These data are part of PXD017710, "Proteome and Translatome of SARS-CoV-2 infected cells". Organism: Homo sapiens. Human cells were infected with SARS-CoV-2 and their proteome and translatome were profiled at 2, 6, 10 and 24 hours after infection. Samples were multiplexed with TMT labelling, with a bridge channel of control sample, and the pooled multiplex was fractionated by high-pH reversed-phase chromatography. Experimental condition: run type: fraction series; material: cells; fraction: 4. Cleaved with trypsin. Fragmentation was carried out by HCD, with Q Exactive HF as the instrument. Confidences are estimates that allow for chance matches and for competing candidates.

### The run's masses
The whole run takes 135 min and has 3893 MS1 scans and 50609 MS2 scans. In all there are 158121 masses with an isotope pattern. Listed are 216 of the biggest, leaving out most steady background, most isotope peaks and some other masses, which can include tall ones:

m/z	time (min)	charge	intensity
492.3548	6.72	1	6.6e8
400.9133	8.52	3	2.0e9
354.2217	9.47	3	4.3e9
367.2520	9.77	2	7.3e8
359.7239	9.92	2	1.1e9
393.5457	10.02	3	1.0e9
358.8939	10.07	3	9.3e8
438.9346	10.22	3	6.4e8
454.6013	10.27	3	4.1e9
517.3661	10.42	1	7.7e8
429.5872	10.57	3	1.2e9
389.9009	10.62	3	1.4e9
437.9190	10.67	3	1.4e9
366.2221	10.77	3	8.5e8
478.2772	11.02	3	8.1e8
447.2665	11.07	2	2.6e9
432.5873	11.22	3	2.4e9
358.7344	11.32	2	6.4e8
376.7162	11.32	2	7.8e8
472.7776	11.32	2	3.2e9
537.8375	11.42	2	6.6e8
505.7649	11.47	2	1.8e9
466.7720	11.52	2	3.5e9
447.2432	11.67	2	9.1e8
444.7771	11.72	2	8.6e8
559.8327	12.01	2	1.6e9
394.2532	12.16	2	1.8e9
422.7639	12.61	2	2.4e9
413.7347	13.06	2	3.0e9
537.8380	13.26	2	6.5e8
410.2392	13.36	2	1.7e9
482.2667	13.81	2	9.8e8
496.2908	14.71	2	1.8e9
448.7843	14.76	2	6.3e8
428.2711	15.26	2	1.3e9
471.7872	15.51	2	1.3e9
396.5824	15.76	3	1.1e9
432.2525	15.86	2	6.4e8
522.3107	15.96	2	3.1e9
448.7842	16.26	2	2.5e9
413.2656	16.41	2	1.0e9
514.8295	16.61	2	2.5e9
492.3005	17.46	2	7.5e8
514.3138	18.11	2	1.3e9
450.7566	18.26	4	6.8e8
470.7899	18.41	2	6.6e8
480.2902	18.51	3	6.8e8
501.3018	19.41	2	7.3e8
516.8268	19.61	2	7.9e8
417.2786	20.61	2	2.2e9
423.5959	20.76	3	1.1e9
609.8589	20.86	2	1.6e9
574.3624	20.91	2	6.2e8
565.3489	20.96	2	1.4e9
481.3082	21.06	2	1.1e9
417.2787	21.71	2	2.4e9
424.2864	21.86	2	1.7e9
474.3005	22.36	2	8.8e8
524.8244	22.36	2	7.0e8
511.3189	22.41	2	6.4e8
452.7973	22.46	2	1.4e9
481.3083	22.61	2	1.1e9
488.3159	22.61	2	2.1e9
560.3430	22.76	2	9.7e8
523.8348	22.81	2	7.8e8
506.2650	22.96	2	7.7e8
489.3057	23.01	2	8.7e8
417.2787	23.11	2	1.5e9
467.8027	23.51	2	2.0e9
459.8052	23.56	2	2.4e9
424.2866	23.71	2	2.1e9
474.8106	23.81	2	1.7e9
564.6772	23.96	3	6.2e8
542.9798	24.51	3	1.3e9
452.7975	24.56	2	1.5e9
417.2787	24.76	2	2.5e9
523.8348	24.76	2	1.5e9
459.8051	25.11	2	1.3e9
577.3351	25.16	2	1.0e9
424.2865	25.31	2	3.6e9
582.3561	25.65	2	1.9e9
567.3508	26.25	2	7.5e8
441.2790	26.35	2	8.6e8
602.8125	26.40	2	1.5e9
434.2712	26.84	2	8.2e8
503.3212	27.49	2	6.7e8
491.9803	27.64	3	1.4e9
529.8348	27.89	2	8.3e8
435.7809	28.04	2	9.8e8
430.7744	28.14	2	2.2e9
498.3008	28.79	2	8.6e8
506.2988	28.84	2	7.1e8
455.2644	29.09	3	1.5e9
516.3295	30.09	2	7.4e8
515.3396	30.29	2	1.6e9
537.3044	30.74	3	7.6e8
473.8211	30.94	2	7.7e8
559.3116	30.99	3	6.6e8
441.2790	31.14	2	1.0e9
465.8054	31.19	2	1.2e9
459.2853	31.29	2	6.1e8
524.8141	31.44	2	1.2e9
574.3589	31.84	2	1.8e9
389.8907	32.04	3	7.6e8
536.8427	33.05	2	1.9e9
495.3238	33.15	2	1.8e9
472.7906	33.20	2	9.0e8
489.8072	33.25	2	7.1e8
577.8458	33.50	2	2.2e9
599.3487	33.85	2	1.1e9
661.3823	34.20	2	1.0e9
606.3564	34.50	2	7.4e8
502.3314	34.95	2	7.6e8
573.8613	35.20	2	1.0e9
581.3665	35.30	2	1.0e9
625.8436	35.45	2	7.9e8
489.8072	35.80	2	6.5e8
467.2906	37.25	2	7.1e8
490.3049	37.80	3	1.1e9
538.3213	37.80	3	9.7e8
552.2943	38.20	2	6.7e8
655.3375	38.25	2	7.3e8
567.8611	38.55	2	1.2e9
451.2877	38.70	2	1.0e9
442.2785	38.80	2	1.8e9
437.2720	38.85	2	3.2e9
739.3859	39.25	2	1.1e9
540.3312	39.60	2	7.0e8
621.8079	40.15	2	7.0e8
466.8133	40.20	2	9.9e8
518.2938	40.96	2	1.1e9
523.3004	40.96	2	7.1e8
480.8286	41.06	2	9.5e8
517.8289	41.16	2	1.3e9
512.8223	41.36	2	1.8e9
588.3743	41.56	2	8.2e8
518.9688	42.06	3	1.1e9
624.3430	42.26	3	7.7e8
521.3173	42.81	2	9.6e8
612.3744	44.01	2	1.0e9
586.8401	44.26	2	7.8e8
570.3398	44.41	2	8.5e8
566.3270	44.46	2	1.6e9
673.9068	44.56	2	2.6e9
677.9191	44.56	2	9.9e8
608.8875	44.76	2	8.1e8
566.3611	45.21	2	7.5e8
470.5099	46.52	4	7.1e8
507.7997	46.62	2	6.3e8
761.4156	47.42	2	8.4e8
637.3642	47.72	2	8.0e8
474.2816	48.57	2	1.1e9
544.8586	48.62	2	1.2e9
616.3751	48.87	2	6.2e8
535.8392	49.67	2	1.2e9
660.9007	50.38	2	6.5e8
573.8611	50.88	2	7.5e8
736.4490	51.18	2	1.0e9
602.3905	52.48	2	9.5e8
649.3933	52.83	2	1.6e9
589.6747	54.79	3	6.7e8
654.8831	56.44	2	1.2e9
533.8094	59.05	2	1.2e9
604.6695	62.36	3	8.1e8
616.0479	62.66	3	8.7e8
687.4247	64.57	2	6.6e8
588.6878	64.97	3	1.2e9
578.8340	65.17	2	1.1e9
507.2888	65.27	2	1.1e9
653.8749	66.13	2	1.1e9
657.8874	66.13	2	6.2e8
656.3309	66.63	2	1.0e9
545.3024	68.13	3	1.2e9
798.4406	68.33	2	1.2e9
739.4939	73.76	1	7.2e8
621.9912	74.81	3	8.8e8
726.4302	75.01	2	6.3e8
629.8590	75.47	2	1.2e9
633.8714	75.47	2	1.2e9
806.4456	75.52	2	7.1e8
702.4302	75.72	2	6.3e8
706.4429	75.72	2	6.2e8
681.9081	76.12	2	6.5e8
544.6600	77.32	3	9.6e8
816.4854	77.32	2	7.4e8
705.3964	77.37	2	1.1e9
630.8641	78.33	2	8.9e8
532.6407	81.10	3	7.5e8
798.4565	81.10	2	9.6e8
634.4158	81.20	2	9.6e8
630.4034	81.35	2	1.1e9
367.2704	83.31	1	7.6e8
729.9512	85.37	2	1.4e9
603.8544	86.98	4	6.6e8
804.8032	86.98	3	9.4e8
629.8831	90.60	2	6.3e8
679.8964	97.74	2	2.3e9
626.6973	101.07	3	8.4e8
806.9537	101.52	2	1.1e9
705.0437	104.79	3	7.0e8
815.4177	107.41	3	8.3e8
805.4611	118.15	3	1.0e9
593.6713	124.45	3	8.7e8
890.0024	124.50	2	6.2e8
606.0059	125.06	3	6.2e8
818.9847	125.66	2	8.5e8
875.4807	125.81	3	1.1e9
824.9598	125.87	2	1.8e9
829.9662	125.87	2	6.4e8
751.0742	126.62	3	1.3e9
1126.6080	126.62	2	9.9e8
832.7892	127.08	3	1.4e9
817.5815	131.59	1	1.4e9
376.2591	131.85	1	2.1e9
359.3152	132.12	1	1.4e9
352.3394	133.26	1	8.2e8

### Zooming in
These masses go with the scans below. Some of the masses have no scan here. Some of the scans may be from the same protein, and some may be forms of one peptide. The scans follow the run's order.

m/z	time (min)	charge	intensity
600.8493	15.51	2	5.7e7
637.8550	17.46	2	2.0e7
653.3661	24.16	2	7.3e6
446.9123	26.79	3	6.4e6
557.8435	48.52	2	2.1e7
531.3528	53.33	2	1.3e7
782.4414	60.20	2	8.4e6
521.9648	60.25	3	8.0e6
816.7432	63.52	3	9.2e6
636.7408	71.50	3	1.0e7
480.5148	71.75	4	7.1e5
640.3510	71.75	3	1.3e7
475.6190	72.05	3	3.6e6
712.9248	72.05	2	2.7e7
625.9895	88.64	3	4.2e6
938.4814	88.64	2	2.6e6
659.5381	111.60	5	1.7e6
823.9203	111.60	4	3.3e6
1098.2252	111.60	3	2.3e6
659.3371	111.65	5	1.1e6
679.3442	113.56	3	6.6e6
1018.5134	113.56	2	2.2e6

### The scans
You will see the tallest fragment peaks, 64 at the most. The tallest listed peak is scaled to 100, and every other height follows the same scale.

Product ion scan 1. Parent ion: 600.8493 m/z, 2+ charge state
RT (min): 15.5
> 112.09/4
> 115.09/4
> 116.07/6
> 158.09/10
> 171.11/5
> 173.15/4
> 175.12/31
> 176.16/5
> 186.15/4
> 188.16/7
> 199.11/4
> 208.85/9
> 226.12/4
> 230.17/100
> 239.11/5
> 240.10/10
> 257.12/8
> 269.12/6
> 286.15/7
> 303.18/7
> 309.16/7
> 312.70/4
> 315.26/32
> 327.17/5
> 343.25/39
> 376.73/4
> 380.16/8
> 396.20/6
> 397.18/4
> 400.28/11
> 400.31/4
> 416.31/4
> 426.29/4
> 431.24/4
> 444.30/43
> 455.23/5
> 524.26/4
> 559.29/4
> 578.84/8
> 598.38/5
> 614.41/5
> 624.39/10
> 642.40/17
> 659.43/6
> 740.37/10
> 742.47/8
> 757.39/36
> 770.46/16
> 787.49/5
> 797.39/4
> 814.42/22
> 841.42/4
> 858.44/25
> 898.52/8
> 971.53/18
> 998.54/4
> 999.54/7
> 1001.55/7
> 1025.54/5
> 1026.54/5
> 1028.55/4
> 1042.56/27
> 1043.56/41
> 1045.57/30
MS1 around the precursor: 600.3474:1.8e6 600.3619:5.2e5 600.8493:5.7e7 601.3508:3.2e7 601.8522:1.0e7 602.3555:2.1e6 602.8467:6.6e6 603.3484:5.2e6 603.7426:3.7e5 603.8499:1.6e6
Leading candidate: (tmt)-ITPTQQQR [0.99]
From: Toll-interacting protein (TOLLIP, Q9H0E2)
What each peak is:
112.09: imm R-NH3
158.09: y1-NH3+
171.11: TP-CO internal
175.12: y1+
199.11: TP internal
230.17: tag ion
257.12: QQ internal
286.15: y2-NH3+
303.18: y2+
309.16: PTQ-H2O internal
315.26: a1+
327.17: PTQ internal
343.25: b1+
416.31: a2+
426.29: b2-H2O+
431.24: y3+
444.30: b2+
455.23: PTQQ internal
559.29: y4+
614.41: a4+
624.39: b4-H2O+
642.40: b4+
740.37: y6-NH3+
742.47: a5+
757.39: y6+
770.46: b5+
841.42: y7-NH3+
858.44: y7+
898.52: b6+

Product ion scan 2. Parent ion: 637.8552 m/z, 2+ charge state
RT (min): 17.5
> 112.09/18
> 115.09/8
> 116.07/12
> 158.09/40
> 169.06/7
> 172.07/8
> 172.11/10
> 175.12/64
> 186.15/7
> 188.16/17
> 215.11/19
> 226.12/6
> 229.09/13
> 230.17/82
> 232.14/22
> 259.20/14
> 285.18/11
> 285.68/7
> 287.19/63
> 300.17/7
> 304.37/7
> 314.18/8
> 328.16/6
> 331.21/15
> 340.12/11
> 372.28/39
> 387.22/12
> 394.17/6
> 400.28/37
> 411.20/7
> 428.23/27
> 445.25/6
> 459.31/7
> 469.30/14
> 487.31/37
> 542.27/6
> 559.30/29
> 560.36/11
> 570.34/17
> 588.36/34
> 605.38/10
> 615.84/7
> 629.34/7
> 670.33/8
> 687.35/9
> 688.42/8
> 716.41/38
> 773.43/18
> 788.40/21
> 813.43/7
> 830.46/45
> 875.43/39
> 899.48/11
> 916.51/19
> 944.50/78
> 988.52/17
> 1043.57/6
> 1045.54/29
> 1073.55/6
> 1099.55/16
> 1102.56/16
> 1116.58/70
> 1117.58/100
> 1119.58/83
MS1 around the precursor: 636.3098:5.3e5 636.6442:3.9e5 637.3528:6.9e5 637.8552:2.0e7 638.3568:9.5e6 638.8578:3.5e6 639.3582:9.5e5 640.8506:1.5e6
Leading candidate: (tmt)-GLSTQGGNVGR [0.99]
From: Asialoglycoprotein receptor 1 (ASGR1, P07306)
What each peak is:
112.09: imm R-NH3
158.09: y1-NH3+
172.07: GN internal
175.12: y1+
215.11: y2-NH3+
229.09: GGN internal
230.17: tag ion
232.14: y2+
259.20: a1+
287.19: b1+
314.18: y3-NH3+
328.16: GGNV internal
331.21: y3+
372.28: a2+
400.28: b2+
428.23: y4-NH3+
445.25: y4+
459.31: a3+
469.30: b3-H2O+
487.31: b3+
542.27: y6-NH3+
559.30: y6+
560.36: a4+
570.34: b4-H2O+
588.36: b4+
629.34: parent-NH3++
670.33: y7-NH3+
687.35: y7+
688.42: a5+
716.41: b5+
773.43: b6+
788.40: y8+
813.43: b7-NH3+
830.46: b7+
875.43: y9+
916.51: a8+
944.50: b8+
988.52: y10+
1043.57: b9+

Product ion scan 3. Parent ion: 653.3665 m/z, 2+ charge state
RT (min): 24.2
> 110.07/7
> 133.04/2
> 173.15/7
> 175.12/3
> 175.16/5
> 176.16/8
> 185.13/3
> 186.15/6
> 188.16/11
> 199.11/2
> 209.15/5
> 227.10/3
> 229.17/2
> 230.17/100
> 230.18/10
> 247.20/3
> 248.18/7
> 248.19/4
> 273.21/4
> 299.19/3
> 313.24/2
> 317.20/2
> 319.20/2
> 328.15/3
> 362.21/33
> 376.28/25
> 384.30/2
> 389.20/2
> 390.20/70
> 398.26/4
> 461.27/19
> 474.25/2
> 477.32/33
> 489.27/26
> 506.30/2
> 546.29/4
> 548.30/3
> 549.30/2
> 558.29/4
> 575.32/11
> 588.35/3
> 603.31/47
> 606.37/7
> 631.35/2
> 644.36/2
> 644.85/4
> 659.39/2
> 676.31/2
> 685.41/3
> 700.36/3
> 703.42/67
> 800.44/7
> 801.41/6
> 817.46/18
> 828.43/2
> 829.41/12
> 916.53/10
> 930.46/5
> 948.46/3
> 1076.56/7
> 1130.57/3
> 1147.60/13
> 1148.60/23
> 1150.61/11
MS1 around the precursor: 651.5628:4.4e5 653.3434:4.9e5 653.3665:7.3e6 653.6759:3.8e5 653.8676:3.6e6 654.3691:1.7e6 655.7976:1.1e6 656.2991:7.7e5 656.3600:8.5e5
Leading candidate: (tmt)-C(cam)VNPETK(tmt) [0.99]
From: Ribosome maturation protein SBDS (SBDS, Q9Y3A5)
What each peak is:
133.04: imm C(cam)
199.11: PE-CO internal
227.10: PE internal
230.17: tag ion
328.15: PET internal
362.21: a1+
376.28: y1+
390.20: b1+
461.27: a2+
477.32: y2+
489.27: b2+
575.32: a3+
588.35: y3-H2O+
603.31: b3+
606.37: y3+
644.36: parent-H2O++
644.85: parent-NH3++
685.41: y4-H2O+
700.36: b4+
703.42: y4+
800.44: y5-NH3+
801.41: a5+
817.46: y5+
829.41: b5+
916.53: y6+
930.46: b6+

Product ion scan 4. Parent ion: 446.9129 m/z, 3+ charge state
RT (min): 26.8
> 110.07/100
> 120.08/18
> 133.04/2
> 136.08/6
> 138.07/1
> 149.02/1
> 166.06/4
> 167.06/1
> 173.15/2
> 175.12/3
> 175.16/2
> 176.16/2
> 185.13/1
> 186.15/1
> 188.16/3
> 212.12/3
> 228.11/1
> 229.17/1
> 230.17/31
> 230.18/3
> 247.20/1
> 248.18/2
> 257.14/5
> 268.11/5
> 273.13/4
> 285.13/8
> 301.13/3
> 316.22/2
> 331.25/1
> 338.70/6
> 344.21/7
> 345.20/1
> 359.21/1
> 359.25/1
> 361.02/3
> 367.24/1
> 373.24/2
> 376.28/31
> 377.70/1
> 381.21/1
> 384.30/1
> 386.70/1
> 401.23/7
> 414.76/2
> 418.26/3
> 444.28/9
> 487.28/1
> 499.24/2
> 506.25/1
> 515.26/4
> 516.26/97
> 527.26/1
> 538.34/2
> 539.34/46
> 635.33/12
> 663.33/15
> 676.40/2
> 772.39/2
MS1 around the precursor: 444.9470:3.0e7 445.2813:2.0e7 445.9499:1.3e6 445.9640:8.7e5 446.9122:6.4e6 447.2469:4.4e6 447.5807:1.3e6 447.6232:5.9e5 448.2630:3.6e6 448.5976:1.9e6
Leading candidate: (tmt)-NGDFHYK(tmt) [0.99]
From: Dual specificity protein phosphatase 9 (DUSP9, Q99956)
What each peak is:
110.07: imm H
120.08: imm F
136.08: imm Y
230.17: tag ion
257.14: FH-CO internal
273.13: HY-CO internal
285.13: FH internal
301.13: HY internal
316.22: a1+
338.70: y3++
344.21: b1+
359.25: y1-NH3+
373.24: a2+
376.28: y1+
401.23: b2+
499.24: b3-NH3+
516.26: b3+
539.34: y2+
635.33: a4+
663.33: b4+
676.40: y3+

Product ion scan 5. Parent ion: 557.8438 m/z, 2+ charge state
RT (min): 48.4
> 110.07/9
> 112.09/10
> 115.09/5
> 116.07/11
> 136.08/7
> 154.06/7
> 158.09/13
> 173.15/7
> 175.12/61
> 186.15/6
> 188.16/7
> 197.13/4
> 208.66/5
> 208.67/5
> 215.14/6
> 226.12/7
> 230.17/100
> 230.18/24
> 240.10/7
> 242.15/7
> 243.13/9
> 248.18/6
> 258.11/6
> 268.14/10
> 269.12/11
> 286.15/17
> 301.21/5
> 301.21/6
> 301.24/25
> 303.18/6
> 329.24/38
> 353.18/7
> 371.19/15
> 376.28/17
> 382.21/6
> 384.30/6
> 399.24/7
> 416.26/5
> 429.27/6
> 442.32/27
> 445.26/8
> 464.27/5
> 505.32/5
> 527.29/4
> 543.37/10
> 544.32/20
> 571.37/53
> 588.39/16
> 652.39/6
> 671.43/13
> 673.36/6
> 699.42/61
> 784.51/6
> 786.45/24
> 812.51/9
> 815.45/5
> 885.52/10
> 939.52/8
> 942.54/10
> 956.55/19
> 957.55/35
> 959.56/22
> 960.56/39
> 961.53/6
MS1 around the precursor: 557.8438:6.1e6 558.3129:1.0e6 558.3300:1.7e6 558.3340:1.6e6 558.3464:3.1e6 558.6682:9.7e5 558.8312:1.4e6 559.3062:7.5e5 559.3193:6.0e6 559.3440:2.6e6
Leading candidate: (tmt)-VLEQLQR [0.99]
From: Ubiquitin-like protein 4A (UBL4A, P11441)
What each peak is:
112.09: imm R-NH3
158.09: y1-NH3+
175.12: y1+
215.14: LE-CO internal
230.17: tag ion
240.10: EQ-H2O internal
242.15: QL internal
243.13: LE internal
258.11: EQ internal
286.15: y2-NH3+
301.24: a1+
303.18: y2+
329.24: b1+
353.18: LEQ-H2O internal
371.19: LEQ internal
399.24: y3-NH3+
416.26: y3+
442.32: b2+
527.29: y4-NH3+
543.37: a3+
544.32: y4+
571.37: b3+
671.43: a4+
673.36: y5+
699.42: b4+
784.51: a5+
786.45: y6+
812.51: b5+

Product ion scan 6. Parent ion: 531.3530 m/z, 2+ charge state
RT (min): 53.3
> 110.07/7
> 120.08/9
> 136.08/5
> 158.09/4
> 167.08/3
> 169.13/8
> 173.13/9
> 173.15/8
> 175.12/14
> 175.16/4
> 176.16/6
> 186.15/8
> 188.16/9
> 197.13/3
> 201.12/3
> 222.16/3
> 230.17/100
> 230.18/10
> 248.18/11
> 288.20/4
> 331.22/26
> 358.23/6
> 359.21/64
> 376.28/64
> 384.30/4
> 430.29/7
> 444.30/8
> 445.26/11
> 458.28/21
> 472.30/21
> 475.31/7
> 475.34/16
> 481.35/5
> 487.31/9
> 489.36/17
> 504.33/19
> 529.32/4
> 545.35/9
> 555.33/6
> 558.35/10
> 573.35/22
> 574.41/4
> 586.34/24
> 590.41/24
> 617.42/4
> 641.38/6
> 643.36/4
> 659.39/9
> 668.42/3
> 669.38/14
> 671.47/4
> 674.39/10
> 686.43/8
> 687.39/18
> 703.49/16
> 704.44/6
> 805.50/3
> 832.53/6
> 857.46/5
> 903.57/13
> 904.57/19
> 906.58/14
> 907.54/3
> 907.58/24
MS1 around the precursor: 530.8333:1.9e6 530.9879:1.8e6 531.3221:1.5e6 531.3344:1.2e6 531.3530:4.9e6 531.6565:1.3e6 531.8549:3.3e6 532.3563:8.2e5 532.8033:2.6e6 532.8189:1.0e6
Leading candidate: no reliable match

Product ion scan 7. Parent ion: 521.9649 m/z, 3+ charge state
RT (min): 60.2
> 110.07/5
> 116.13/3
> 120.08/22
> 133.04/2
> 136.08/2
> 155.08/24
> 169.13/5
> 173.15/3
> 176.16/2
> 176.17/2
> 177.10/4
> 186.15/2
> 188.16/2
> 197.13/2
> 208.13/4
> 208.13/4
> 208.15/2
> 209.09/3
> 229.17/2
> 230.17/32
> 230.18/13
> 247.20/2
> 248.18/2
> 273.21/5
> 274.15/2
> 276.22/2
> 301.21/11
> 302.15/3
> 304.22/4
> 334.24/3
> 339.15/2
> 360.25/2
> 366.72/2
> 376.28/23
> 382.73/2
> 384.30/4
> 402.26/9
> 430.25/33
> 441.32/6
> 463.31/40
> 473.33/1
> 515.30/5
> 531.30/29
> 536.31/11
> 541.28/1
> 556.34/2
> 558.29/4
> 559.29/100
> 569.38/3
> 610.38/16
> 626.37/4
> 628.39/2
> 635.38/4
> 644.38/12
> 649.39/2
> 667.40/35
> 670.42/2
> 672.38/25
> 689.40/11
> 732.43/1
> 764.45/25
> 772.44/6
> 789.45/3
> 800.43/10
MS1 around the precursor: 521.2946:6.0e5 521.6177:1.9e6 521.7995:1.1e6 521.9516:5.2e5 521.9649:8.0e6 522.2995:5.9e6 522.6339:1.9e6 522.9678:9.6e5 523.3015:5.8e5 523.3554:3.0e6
Leading candidate: (tmt)-AEELQPGFSK(tmt) [0.99]
From: Regulator of microtubule dynamics protein 3 (RMDN3, Q96TC7)
What each peak is:
120.08: imm F
155.08: PG internal
230.17: tag ion
273.21: a1+
301.21: b1+
302.15: PGF internal
376.28: y1+
382.73: y5++
402.26: a2+
430.25: b2+
463.31: y2+
531.30: a3+
541.28: b3-H2O+
559.29: b3+
610.38: y3+
644.38: a4+
649.39: y4-H2O+
667.40: y4+
672.38: b4+
764.45: y5+
772.44: a5+
800.43: b5+

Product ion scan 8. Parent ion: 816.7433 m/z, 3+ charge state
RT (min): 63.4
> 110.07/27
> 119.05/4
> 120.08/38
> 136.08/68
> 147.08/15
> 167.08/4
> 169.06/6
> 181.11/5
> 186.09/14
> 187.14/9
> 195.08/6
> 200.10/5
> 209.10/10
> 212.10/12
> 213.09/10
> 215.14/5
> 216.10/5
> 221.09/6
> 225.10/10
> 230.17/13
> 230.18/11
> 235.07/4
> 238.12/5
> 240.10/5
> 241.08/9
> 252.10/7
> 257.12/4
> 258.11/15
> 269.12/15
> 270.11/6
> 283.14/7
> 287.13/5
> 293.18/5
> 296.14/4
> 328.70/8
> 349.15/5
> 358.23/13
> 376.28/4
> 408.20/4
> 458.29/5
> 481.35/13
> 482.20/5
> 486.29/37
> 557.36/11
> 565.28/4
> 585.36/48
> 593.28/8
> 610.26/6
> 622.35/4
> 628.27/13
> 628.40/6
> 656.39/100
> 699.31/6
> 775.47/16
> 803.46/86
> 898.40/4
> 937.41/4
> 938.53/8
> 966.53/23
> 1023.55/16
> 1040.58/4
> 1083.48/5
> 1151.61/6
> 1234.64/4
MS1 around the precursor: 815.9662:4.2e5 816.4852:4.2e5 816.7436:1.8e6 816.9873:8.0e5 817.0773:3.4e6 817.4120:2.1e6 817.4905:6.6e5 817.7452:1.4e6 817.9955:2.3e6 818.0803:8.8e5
Leading candidate: (tmt)-QQVAFYGQTLGQAQAHSQEQ [0.99]
From: Far upstream element-binding protein 3 (FUBP3, Q96I24)
What each peak is:
110.07: imm H
120.08: imm F
136.08: imm Y
147.08: y1+
181.11: AH-CO internal
186.09: GQ internal
187.14: TL-CO internal
200.10: QA internal
209.10: AH internal
215.14: TL internal
216.10: SQ internal
221.09: YG internal
225.10: HS internal
230.17: tag ion
257.12: GQA internal
258.11: y2-H2O+
269.12: GQT-H2O internal
287.13: GQT internal
296.14: AHS internal
349.15: YGQ internal
358.23: b1+
408.20: AQAH internal
458.29: a2+
482.20: HSQE internal
486.29: b2+
557.36: a3+
585.36: b3+
610.26: y5-H2O+
628.27: y5+
628.40: a4+
656.39: b4+
699.31: y6+
775.47: a5+
803.46: b5+
898.40: y8+
938.53: a6+
966.53: b6+
1023.55: b7+
1083.48: y10+
1151.61: b8+
1234.64: b9-H2O+

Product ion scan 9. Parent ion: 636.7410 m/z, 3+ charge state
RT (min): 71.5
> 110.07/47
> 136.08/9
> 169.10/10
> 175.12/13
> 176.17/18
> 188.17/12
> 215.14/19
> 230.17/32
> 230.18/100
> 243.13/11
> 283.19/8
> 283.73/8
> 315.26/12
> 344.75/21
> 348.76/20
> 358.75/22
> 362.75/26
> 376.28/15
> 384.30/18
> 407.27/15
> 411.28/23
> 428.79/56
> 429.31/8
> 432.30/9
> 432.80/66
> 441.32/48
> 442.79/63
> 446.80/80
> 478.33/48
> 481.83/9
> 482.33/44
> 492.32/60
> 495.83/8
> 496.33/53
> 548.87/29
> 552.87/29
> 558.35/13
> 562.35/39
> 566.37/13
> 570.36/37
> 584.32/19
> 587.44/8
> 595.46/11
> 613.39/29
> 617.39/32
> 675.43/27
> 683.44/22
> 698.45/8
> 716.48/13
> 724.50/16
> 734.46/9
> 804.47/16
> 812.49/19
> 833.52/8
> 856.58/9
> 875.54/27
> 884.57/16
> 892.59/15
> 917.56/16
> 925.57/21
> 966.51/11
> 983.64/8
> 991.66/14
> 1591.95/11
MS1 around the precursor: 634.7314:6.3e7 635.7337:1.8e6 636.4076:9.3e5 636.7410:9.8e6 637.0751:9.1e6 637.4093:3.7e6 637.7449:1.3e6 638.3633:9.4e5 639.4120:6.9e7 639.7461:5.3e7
Leading candidate: (tmt)-K(tmt)HAPVLELEGK(tmt) [0.75]; (tmt)-K(tmt)HPAVLELEGK(tmt) [0.10]
The peaks leave doubt about the order of one residue pair.
From: Adenylyl cyclase-associated protein 2 (CAP2, P40123), if the peptide is right
What each peak is for the first candidate:
110.07: imm H
230.17: tag ion
362.75: b2++
376.28: y1+
446.80: b4++
496.33: b5++
552.87: b6++
562.35: y3+
587.44: b1+
617.39: b7++
675.43: y4+
724.50: b2+
804.47: y5+
892.59: b4+
917.56: y6+
991.66: b5+

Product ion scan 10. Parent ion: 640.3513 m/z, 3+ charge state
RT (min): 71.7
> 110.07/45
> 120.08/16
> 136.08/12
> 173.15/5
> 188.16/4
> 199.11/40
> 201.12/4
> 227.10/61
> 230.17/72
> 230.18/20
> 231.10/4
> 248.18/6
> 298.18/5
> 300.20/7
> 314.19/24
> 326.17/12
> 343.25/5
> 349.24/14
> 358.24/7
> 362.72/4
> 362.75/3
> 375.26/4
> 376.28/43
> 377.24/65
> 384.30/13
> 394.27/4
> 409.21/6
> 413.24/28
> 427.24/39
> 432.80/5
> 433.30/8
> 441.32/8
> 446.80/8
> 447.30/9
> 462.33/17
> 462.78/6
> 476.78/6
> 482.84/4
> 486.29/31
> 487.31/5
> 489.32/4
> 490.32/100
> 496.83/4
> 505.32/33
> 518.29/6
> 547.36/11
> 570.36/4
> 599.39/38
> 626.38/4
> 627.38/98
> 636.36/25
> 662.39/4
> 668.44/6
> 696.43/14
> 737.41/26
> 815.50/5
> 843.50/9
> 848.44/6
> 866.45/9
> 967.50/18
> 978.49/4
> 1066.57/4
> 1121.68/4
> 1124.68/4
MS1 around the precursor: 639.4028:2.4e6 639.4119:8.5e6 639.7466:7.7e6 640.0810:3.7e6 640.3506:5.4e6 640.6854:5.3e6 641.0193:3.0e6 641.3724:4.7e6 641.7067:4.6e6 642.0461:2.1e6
Leading candidate: (tmt)-FLHPEVTETMEK(tmt) [0.99]
From: Ubiquitin-like protein 4A (UBL4A, P11441)
What each peak is:
110.07: imm H
120.08: imm F
199.11: PE-CO internal
201.12: VT internal
227.10: PE internal
230.17: tag ion
231.10: TE internal
314.19: b3++
326.17: PEV internal
349.24: a1+
362.72: b4++
376.28: y1+
377.24: b1+
427.24: b5++
462.33: a2+
476.78: b6++
487.31: y2-H2O+
490.32: b2+
505.32: y2+
518.29: b7-H2O++
599.39: a3+
627.38: b3+
636.36: y3+
737.41: y4+
848.44: y5-H2O+
866.45: y5+
967.50: y6+
1066.57: y7+

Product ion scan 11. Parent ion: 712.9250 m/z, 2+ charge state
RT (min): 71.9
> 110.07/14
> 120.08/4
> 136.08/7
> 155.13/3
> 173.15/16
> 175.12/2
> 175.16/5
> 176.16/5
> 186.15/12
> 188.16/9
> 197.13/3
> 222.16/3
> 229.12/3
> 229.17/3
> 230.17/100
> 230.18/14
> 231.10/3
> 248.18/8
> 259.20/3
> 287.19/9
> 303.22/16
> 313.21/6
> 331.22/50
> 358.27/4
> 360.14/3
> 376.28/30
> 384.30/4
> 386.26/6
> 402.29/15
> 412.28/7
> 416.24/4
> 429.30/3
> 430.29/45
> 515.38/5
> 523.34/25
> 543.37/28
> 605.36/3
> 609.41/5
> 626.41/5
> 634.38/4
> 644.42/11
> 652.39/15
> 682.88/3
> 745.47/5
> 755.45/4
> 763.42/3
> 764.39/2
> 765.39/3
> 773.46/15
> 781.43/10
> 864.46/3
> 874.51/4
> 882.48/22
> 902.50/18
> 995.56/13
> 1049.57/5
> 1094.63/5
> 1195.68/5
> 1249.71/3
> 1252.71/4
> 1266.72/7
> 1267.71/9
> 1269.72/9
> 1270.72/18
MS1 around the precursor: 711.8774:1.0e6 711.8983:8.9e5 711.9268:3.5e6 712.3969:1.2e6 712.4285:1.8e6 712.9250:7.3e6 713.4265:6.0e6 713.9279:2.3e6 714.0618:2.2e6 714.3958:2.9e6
Leading candidate: (tmt)-TVITEEFK(tmt) [0.99]
From: Far upstream element-binding protein 3 (FUBP3, Q96I24)
What each peak is:
120.08: imm F
230.17: tag ion
231.10: TE internal
303.22: a1+
331.22: b1+
358.27: y1-H2O+
360.14: TEE internal
376.28: y1+
402.29: a2+
412.28: b2-H2O+
430.29: b2+
515.38: a3+
523.34: y2+
543.37: b3+
626.41: b4-H2O+
634.38: y3-H2O+
644.42: b4+
652.39: y3+
745.47: a5+
755.45: b5-H2O+
763.42: y4-H2O+
773.46: b5+
781.43: y4+
864.46: y5-H2O+
874.51: a6+
882.48: y5+
902.50: b6+
995.56: y6+
1049.57: b7+
1094.63: y7+

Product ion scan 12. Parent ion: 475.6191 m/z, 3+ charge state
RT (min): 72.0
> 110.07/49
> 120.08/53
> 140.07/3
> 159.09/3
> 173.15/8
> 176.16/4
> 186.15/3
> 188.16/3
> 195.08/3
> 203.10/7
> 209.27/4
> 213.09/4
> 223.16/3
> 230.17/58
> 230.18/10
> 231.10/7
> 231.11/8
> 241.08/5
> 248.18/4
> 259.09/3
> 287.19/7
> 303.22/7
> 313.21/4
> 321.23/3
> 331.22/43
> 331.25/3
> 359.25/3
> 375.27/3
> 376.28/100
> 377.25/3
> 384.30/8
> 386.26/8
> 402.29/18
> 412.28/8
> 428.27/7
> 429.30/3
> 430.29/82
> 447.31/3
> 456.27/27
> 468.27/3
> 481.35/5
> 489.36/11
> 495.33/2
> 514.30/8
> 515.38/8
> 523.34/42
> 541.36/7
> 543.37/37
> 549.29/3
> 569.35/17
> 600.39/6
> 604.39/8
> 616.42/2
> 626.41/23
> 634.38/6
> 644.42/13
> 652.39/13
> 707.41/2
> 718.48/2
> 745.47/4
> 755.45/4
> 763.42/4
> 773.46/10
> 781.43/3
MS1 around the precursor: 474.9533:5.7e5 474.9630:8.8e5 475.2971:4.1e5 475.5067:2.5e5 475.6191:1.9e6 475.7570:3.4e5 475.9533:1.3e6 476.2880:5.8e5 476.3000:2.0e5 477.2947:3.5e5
Same neutral mass as scan 11, at another charge and at about the same time. Recurring here: that scan's b2+, b3+, b4+, b5+, y1+, y2+, y3+ and y4+.
Leading candidate: (tmt)-TVITEEFK(tmt) [0.99]
From: Far upstream element-binding protein 3 (FUBP3, Q96I24)
What each peak is:
120.08: imm F
203.10: TE-CO internal
213.09: TE-H2O internal
230.17: tag ion
231.10: TE internal
241.08: EE-H2O internal
259.09: EE internal
303.22: a1+
331.22: b1+
359.25: y1-NH3+
376.28: y1+
402.29: a2+
412.28: b2-H2O+
430.29: b2+
515.38: a3+
523.34: y2+
543.37: b3+
616.42: a4+
626.41: b4-H2O+
634.38: y3-H2O+
644.42: b4+
652.39: y3+
745.47: a5+
755.45: b5-H2O+
763.42: y4-H2O+
773.46: b5+
781.43: y4+

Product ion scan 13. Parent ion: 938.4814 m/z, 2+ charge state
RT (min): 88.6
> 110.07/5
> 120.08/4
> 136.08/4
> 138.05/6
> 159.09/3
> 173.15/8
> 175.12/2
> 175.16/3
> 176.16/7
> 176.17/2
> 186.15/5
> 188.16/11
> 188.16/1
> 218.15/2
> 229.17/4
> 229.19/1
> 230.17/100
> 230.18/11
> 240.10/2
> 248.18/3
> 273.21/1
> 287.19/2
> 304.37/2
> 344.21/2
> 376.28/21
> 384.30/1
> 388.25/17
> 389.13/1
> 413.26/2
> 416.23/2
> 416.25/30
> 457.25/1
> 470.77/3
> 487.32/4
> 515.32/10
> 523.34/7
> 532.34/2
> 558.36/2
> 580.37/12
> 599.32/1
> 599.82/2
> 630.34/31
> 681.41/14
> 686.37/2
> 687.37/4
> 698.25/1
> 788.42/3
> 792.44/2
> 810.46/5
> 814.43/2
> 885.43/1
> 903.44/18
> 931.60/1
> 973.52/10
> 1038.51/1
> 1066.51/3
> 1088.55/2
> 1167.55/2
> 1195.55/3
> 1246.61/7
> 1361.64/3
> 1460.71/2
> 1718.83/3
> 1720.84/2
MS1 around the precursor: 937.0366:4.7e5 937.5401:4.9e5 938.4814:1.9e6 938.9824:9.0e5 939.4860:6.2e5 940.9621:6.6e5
Leading candidate: (tmt)-WVDGTDYETGFK(tmt) [0.99]
From: Asialoglycoprotein receptor 1 (ASGR1, P07306)
What each peak is:
120.08: imm F
136.08: imm Y
159.09: imm W
230.17: tag ion
376.28: y1+
388.25: a1+
389.13: DGTD internal
416.25: b1+
487.32: a2+
515.32: b2+
523.34: y2+
580.37: y3+
630.34: b3+
681.41: y4+
687.37: b4+
788.42: b5+
792.44: y5-H2O+
810.46: y5+
885.43: b6-H2O+
903.44: b6+
973.52: y6+
1038.51: a7+
1066.51: b7+
1088.55: y7+
1167.55: a8+
1195.55: b8+
1246.61: y9+
1361.64: y10+
1460.71: y11+

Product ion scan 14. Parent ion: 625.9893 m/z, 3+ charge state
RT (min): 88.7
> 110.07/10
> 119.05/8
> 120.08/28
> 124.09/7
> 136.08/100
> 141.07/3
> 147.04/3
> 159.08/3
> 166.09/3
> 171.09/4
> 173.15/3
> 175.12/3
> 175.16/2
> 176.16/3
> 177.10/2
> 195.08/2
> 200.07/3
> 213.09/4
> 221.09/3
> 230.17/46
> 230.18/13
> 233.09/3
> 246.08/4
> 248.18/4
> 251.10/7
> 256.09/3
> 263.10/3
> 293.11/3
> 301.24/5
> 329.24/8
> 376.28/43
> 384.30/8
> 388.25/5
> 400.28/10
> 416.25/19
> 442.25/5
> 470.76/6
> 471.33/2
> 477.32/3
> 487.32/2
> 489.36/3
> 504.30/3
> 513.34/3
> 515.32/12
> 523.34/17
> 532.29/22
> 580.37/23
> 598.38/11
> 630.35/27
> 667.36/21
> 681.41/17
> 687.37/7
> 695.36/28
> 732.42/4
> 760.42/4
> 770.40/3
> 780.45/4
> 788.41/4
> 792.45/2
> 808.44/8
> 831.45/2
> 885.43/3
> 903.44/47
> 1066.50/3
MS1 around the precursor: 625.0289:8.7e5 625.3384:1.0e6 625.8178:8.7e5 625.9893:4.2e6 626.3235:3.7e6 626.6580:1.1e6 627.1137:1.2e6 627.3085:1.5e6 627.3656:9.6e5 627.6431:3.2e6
Same neutral mass as scan 13, in a different charge state and at about the same time. The peaks in common include scan 13's b4+, b5+, b6+, b7+, y1+, y2+, y3+ and y4+.
Leading candidate: (tmt)-WVDGTDYETGFK(tmt) [0.99]
From: Asialoglycoprotein receptor 1 (ASGR1, P07306)
What each peak is:
120.08: imm F
136.08: imm Y
141.07: GT-H2O internal
159.08: GT internal
230.17: tag ion
293.11: YE internal
376.28: y1+
388.25: a1+
416.25: b1+
487.32: a2+
515.32: b2+
523.34: y2+
580.37: y3+
630.35: b3+
681.41: y4+
687.37: b4+
760.42: a5+
770.40: b5-H2O+
788.41: b5+
792.45: y5-H2O+
885.43: b6-H2O+
903.44: b6+
1066.50: b7+

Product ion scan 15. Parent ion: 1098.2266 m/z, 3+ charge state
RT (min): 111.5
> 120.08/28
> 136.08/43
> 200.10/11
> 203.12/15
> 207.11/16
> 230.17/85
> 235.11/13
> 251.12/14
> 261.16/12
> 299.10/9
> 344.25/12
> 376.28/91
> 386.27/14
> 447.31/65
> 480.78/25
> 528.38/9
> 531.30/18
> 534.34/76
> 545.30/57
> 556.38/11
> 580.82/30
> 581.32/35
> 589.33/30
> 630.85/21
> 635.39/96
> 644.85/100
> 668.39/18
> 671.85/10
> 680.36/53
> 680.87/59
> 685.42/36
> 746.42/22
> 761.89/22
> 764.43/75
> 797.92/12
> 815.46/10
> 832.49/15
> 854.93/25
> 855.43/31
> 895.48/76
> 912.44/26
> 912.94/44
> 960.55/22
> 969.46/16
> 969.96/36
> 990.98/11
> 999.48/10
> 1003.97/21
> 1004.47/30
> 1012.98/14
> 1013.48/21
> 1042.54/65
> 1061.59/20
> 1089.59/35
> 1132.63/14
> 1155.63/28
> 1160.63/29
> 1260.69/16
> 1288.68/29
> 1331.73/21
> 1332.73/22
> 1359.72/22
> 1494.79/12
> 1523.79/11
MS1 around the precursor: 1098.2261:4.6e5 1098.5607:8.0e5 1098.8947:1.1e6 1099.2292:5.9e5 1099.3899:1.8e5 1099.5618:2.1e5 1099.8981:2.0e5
Leading candidate: (tmt)-RAVEFQEAQAYADDNSLLFMETSAK(tmt) [0.99]
From: Ras-related protein Rab-5C (RAB5C, P51148)
What each peak is:
120.08: imm F
136.08: imm Y
200.10: AQ internal
207.11: AY-CO internal
230.17: tag ion
235.11: AY internal
261.16: LF internal
376.28: y1+
386.27: b1+
447.31: y2+
480.78: b6++
528.38: a3+
534.34: y3+
545.30: b7++
556.38: b3+
580.82: b8++
581.32: b8++ isotope
635.39: y4+
644.85: b9++
668.39: b4-NH3+
671.85: b10-NH3++
680.36: b10++
680.87: b10++ isotope
685.42: b4+
746.42: y5-H2O+
761.89: b11++
764.43: y5+
815.46: b5-NH3+
832.49: b5+
854.93: b13++
855.43: b13++ isotope
895.48: y6+
912.44: b14++
912.94: b14++ isotope
960.55: b6+
969.46: b15++
969.96: b15++ isotope
1003.97: b16-H2O++
1004.47: b16-NH3++
1012.98: b16++
1013.48: b16++ isotope
1042.54: y7+
1061.59: a7+
1089.59: b7+
1132.63: a8+
1155.63: y8+
1160.63: b8+
1260.69: a9+
1288.68: b9+
1331.73: a10+
1332.73: a10+ isotope
1359.72: b10+

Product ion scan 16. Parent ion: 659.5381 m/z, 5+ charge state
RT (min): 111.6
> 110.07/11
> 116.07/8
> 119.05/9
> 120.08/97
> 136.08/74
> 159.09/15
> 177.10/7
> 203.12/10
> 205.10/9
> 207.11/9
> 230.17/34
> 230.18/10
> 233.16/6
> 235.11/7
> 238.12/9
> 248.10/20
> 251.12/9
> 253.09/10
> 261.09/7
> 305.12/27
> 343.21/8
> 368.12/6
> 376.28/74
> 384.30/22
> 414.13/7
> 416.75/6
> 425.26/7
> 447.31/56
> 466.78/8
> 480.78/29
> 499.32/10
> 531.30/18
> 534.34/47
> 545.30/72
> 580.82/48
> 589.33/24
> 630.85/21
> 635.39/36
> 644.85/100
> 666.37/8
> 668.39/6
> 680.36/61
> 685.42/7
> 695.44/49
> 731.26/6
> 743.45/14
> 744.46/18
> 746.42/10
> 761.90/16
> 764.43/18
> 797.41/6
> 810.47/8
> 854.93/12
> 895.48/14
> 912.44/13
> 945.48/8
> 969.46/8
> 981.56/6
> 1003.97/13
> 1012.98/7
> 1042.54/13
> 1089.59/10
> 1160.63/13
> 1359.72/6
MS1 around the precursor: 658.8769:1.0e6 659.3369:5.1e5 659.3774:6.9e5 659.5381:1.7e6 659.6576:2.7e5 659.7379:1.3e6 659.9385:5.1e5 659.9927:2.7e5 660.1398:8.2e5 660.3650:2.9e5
Leading candidate: (tmt)-RAVEFQEAQAYADDNSLLFMETSAK(tmt) with an M+1 precursor [0.99]
From: Ras-related protein Rab-5C (RAB5C, P51148)
What each peak is:
120.08: imm F
136.08: imm Y
207.11: AY-CO internal
230.17: tag ion
235.11: AY internal
261.09: ME internal
343.21: b4++
376.28: y1+
416.75: b5++
447.31: y2+
480.78: b6++
534.34: y3+
545.30: b7++
580.82: b8++
635.39: y4+
644.85: b9++
668.39: b4-NH3+
680.36: b10++
685.42: b4+
746.42: y5-H2O+
761.90: b11++
764.43: y5+
797.41: b12++
854.93: b13++
895.48: y6+
912.44: b14++
969.46: b15++
1003.97: b16-H2O++
1012.98: b16++
1042.54: y7+
1089.59: b7+
1160.63: b8+
1359.72: b10+

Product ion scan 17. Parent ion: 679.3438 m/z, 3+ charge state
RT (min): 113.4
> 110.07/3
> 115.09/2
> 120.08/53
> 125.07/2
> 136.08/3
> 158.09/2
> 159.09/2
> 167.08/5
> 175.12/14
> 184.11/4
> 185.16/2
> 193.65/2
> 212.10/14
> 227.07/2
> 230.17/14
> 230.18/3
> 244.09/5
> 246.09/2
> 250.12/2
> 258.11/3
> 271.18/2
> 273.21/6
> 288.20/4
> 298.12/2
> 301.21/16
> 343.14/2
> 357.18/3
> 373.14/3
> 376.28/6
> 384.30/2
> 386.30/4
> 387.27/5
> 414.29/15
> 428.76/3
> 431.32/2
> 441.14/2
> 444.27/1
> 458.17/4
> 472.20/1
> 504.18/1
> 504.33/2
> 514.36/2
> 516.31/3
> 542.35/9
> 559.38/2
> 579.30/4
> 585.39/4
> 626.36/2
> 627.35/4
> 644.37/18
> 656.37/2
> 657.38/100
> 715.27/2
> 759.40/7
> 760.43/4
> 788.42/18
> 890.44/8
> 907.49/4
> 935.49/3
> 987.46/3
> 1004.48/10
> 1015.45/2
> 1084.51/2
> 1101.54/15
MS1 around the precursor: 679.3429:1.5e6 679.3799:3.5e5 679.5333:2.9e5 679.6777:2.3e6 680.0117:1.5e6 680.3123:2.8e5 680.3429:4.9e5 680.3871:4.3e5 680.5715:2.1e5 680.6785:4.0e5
Leading candidate: (tmt)-AIQDMFPNMDQEVIR [0.99]
From: Toll-interacting protein (TOLLIP, Q9H0E2)
What each peak is:
120.08: imm F
158.09: y1-NH3+
175.12: y1+
184.11: PN-CO internal
212.10: PN internal
230.17: tag ion
244.09: QD internal
246.09: NM internal
258.11: QE internal
271.18: y2-NH3+
273.21: a1+
288.20: y2+
301.21: b1+
343.14: PNM internal
357.18: IQD internal
373.14: DQE internal
386.30: a2+
387.27: y3+
414.29: b2+
458.17: PNMD internal
472.20: DQEV internal
504.18: MDQE internal
514.36: a3+
516.31: y4+
542.35: b3+
626.36: y5-H2O+
627.35: y5-NH3+
644.37: y5+
657.38: b4+
715.27: PNMDQE internal
759.40: y6+
788.42: b5+
890.44: y7+
907.49: a6+
935.49: b6+
987.46: y8-NH3+
1004.48: y8+
1084.51: y9-NH3+
1101.54: y9+

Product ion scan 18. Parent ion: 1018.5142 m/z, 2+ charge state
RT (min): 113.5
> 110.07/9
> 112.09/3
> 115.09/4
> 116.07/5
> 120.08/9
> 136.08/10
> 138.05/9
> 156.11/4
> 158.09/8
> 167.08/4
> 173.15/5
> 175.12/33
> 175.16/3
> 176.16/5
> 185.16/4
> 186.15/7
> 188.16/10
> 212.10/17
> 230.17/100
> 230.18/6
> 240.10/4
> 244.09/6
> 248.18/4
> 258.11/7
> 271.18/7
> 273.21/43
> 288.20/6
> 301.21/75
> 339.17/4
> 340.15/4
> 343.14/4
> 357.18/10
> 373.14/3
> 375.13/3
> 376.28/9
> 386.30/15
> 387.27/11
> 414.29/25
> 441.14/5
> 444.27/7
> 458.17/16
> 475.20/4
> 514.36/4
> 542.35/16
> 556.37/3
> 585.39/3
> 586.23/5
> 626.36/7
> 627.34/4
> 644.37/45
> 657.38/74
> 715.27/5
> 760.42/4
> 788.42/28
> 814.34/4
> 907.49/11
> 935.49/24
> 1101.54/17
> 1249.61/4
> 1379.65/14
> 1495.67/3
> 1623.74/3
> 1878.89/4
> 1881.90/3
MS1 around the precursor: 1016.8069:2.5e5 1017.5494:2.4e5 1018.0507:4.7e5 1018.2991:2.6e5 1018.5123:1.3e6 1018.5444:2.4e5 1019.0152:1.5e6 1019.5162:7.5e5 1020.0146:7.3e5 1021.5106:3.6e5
Same neutral mass as scan 17, in a different charge state and at about the same time. The peaks in common include that scan's b4+, b5+, b6+, y1+, y2+, y3+, y5+ and y9+.
Leading candidate: (tmt)-AIQDMFPNMDQEVIR [0.99]
From: Toll-interacting protein (TOLLIP, Q9H0E2)
What each peak is:
112.09: imm R-NH3
120.08: imm F
158.09: y1-NH3+
175.12: y1+
212.10: PN internal
230.17: tag ion
240.10: QE-H2O internal
244.09: QD internal
258.11: QE internal
271.18: y2-NH3+
273.21: a1+
288.20: y2+
301.21: b1+
343.14: PNM internal
357.18: IQD internal
373.14: DQE internal
375.13: QDM internal
386.30: a2+
387.27: y3+
414.29: b2+
458.17: PNMD internal
514.36: a3+
542.35: b3+
586.23: PNMDQ internal
626.36: y5-H2O+
627.34: y5-NH3+
644.37: y5+
657.38: b4+
715.27: PNMDQE internal
760.42: a5+
788.42: b5+
907.49: a6+
935.49: b6+
1101.54: y9+
1379.65: y11+

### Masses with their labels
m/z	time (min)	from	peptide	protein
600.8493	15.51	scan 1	(tmt)-ITPTQQQR	TOLLIP
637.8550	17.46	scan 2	(tmt)-GLSTQGGNVGR	ASGR1
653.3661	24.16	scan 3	(tmt)-C(cam)VNPETK(tmt)	SBDS
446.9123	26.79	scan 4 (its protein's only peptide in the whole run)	(tmt)-NGDFHYK(tmt)	DUSP9 (rests on one peptide)
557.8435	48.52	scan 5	(tmt)-VLEQLQR	UBL4A
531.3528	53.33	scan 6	not assigned	-
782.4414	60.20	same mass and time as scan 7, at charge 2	(tmt)-AEELQPGFSK(tmt)	RMDN3
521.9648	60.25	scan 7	(tmt)-AEELQPGFSK(tmt)	RMDN3
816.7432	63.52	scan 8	(tmt)-QQVAFYGQTLGQAQAHSQEQ	FUBP3
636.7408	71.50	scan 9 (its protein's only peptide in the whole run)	(tmt)-K(tmt)HAPVLELEGK(tmt) (uncertain)	CAP2, if the peptide is right (rests on one peptide)
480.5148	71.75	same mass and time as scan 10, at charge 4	(tmt)-FLHPEVTETMEK(tmt)	UBL4A
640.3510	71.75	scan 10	(tmt)-FLHPEVTETMEK(tmt)	UBL4A
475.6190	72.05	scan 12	(tmt)-TVITEEFK(tmt)	FUBP3
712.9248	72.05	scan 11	(tmt)-TVITEEFK(tmt)	FUBP3
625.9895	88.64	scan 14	(tmt)-WVDGTDYETGFK(tmt)	ASGR1
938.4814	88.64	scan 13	(tmt)-WVDGTDYETGFK(tmt)	ASGR1
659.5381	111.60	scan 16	(tmt)-RAVEFQEAQAYADDNSLLFMETSAK(tmt) with an M+1 precursor	RAB5C
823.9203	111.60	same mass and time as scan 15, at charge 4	(tmt)-RAVEFQEAQAYADDNSLLFMETSAK(tmt)	RAB5C
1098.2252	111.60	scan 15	(tmt)-RAVEFQEAQAYADDNSLLFMETSAK(tmt)	RAB5C
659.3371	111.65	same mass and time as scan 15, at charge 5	(tmt)-RAVEFQEAQAYADDNSLLFMETSAK(tmt)	RAB5C
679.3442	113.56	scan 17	(tmt)-AIQDMFPNMDQEVIR	TOLLIP
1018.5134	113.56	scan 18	(tmt)-AIQDMFPNMDQEVIR	TOLLIP

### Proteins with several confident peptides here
- Scans 1, 17 and 18: 2 peptides of Toll-interacting protein (TOLLIP, Q9H0E2). These scans cover residues 24-31 and 236-250 of its 274 residues.
- Scans 2, 13 and 14: 2 peptides of Asialoglycoprotein receptor 1 (ASGR1, P07306). These scans cover residues 90-100 and 223-234 of its 291 residues.
- Scans 5 and 10: 2 peptides of Ubiquitin-like protein 4A (UBL4A, P11441). These scans cover residues 115-121 and 142-153 of its 157 residues.
- Scans 8, 11 and 12: 2 peptides of Far upstream element-binding protein 3 (FUBP3, Q96I24). These scans cover residues 76-83 and 553-572 of its 572 residues.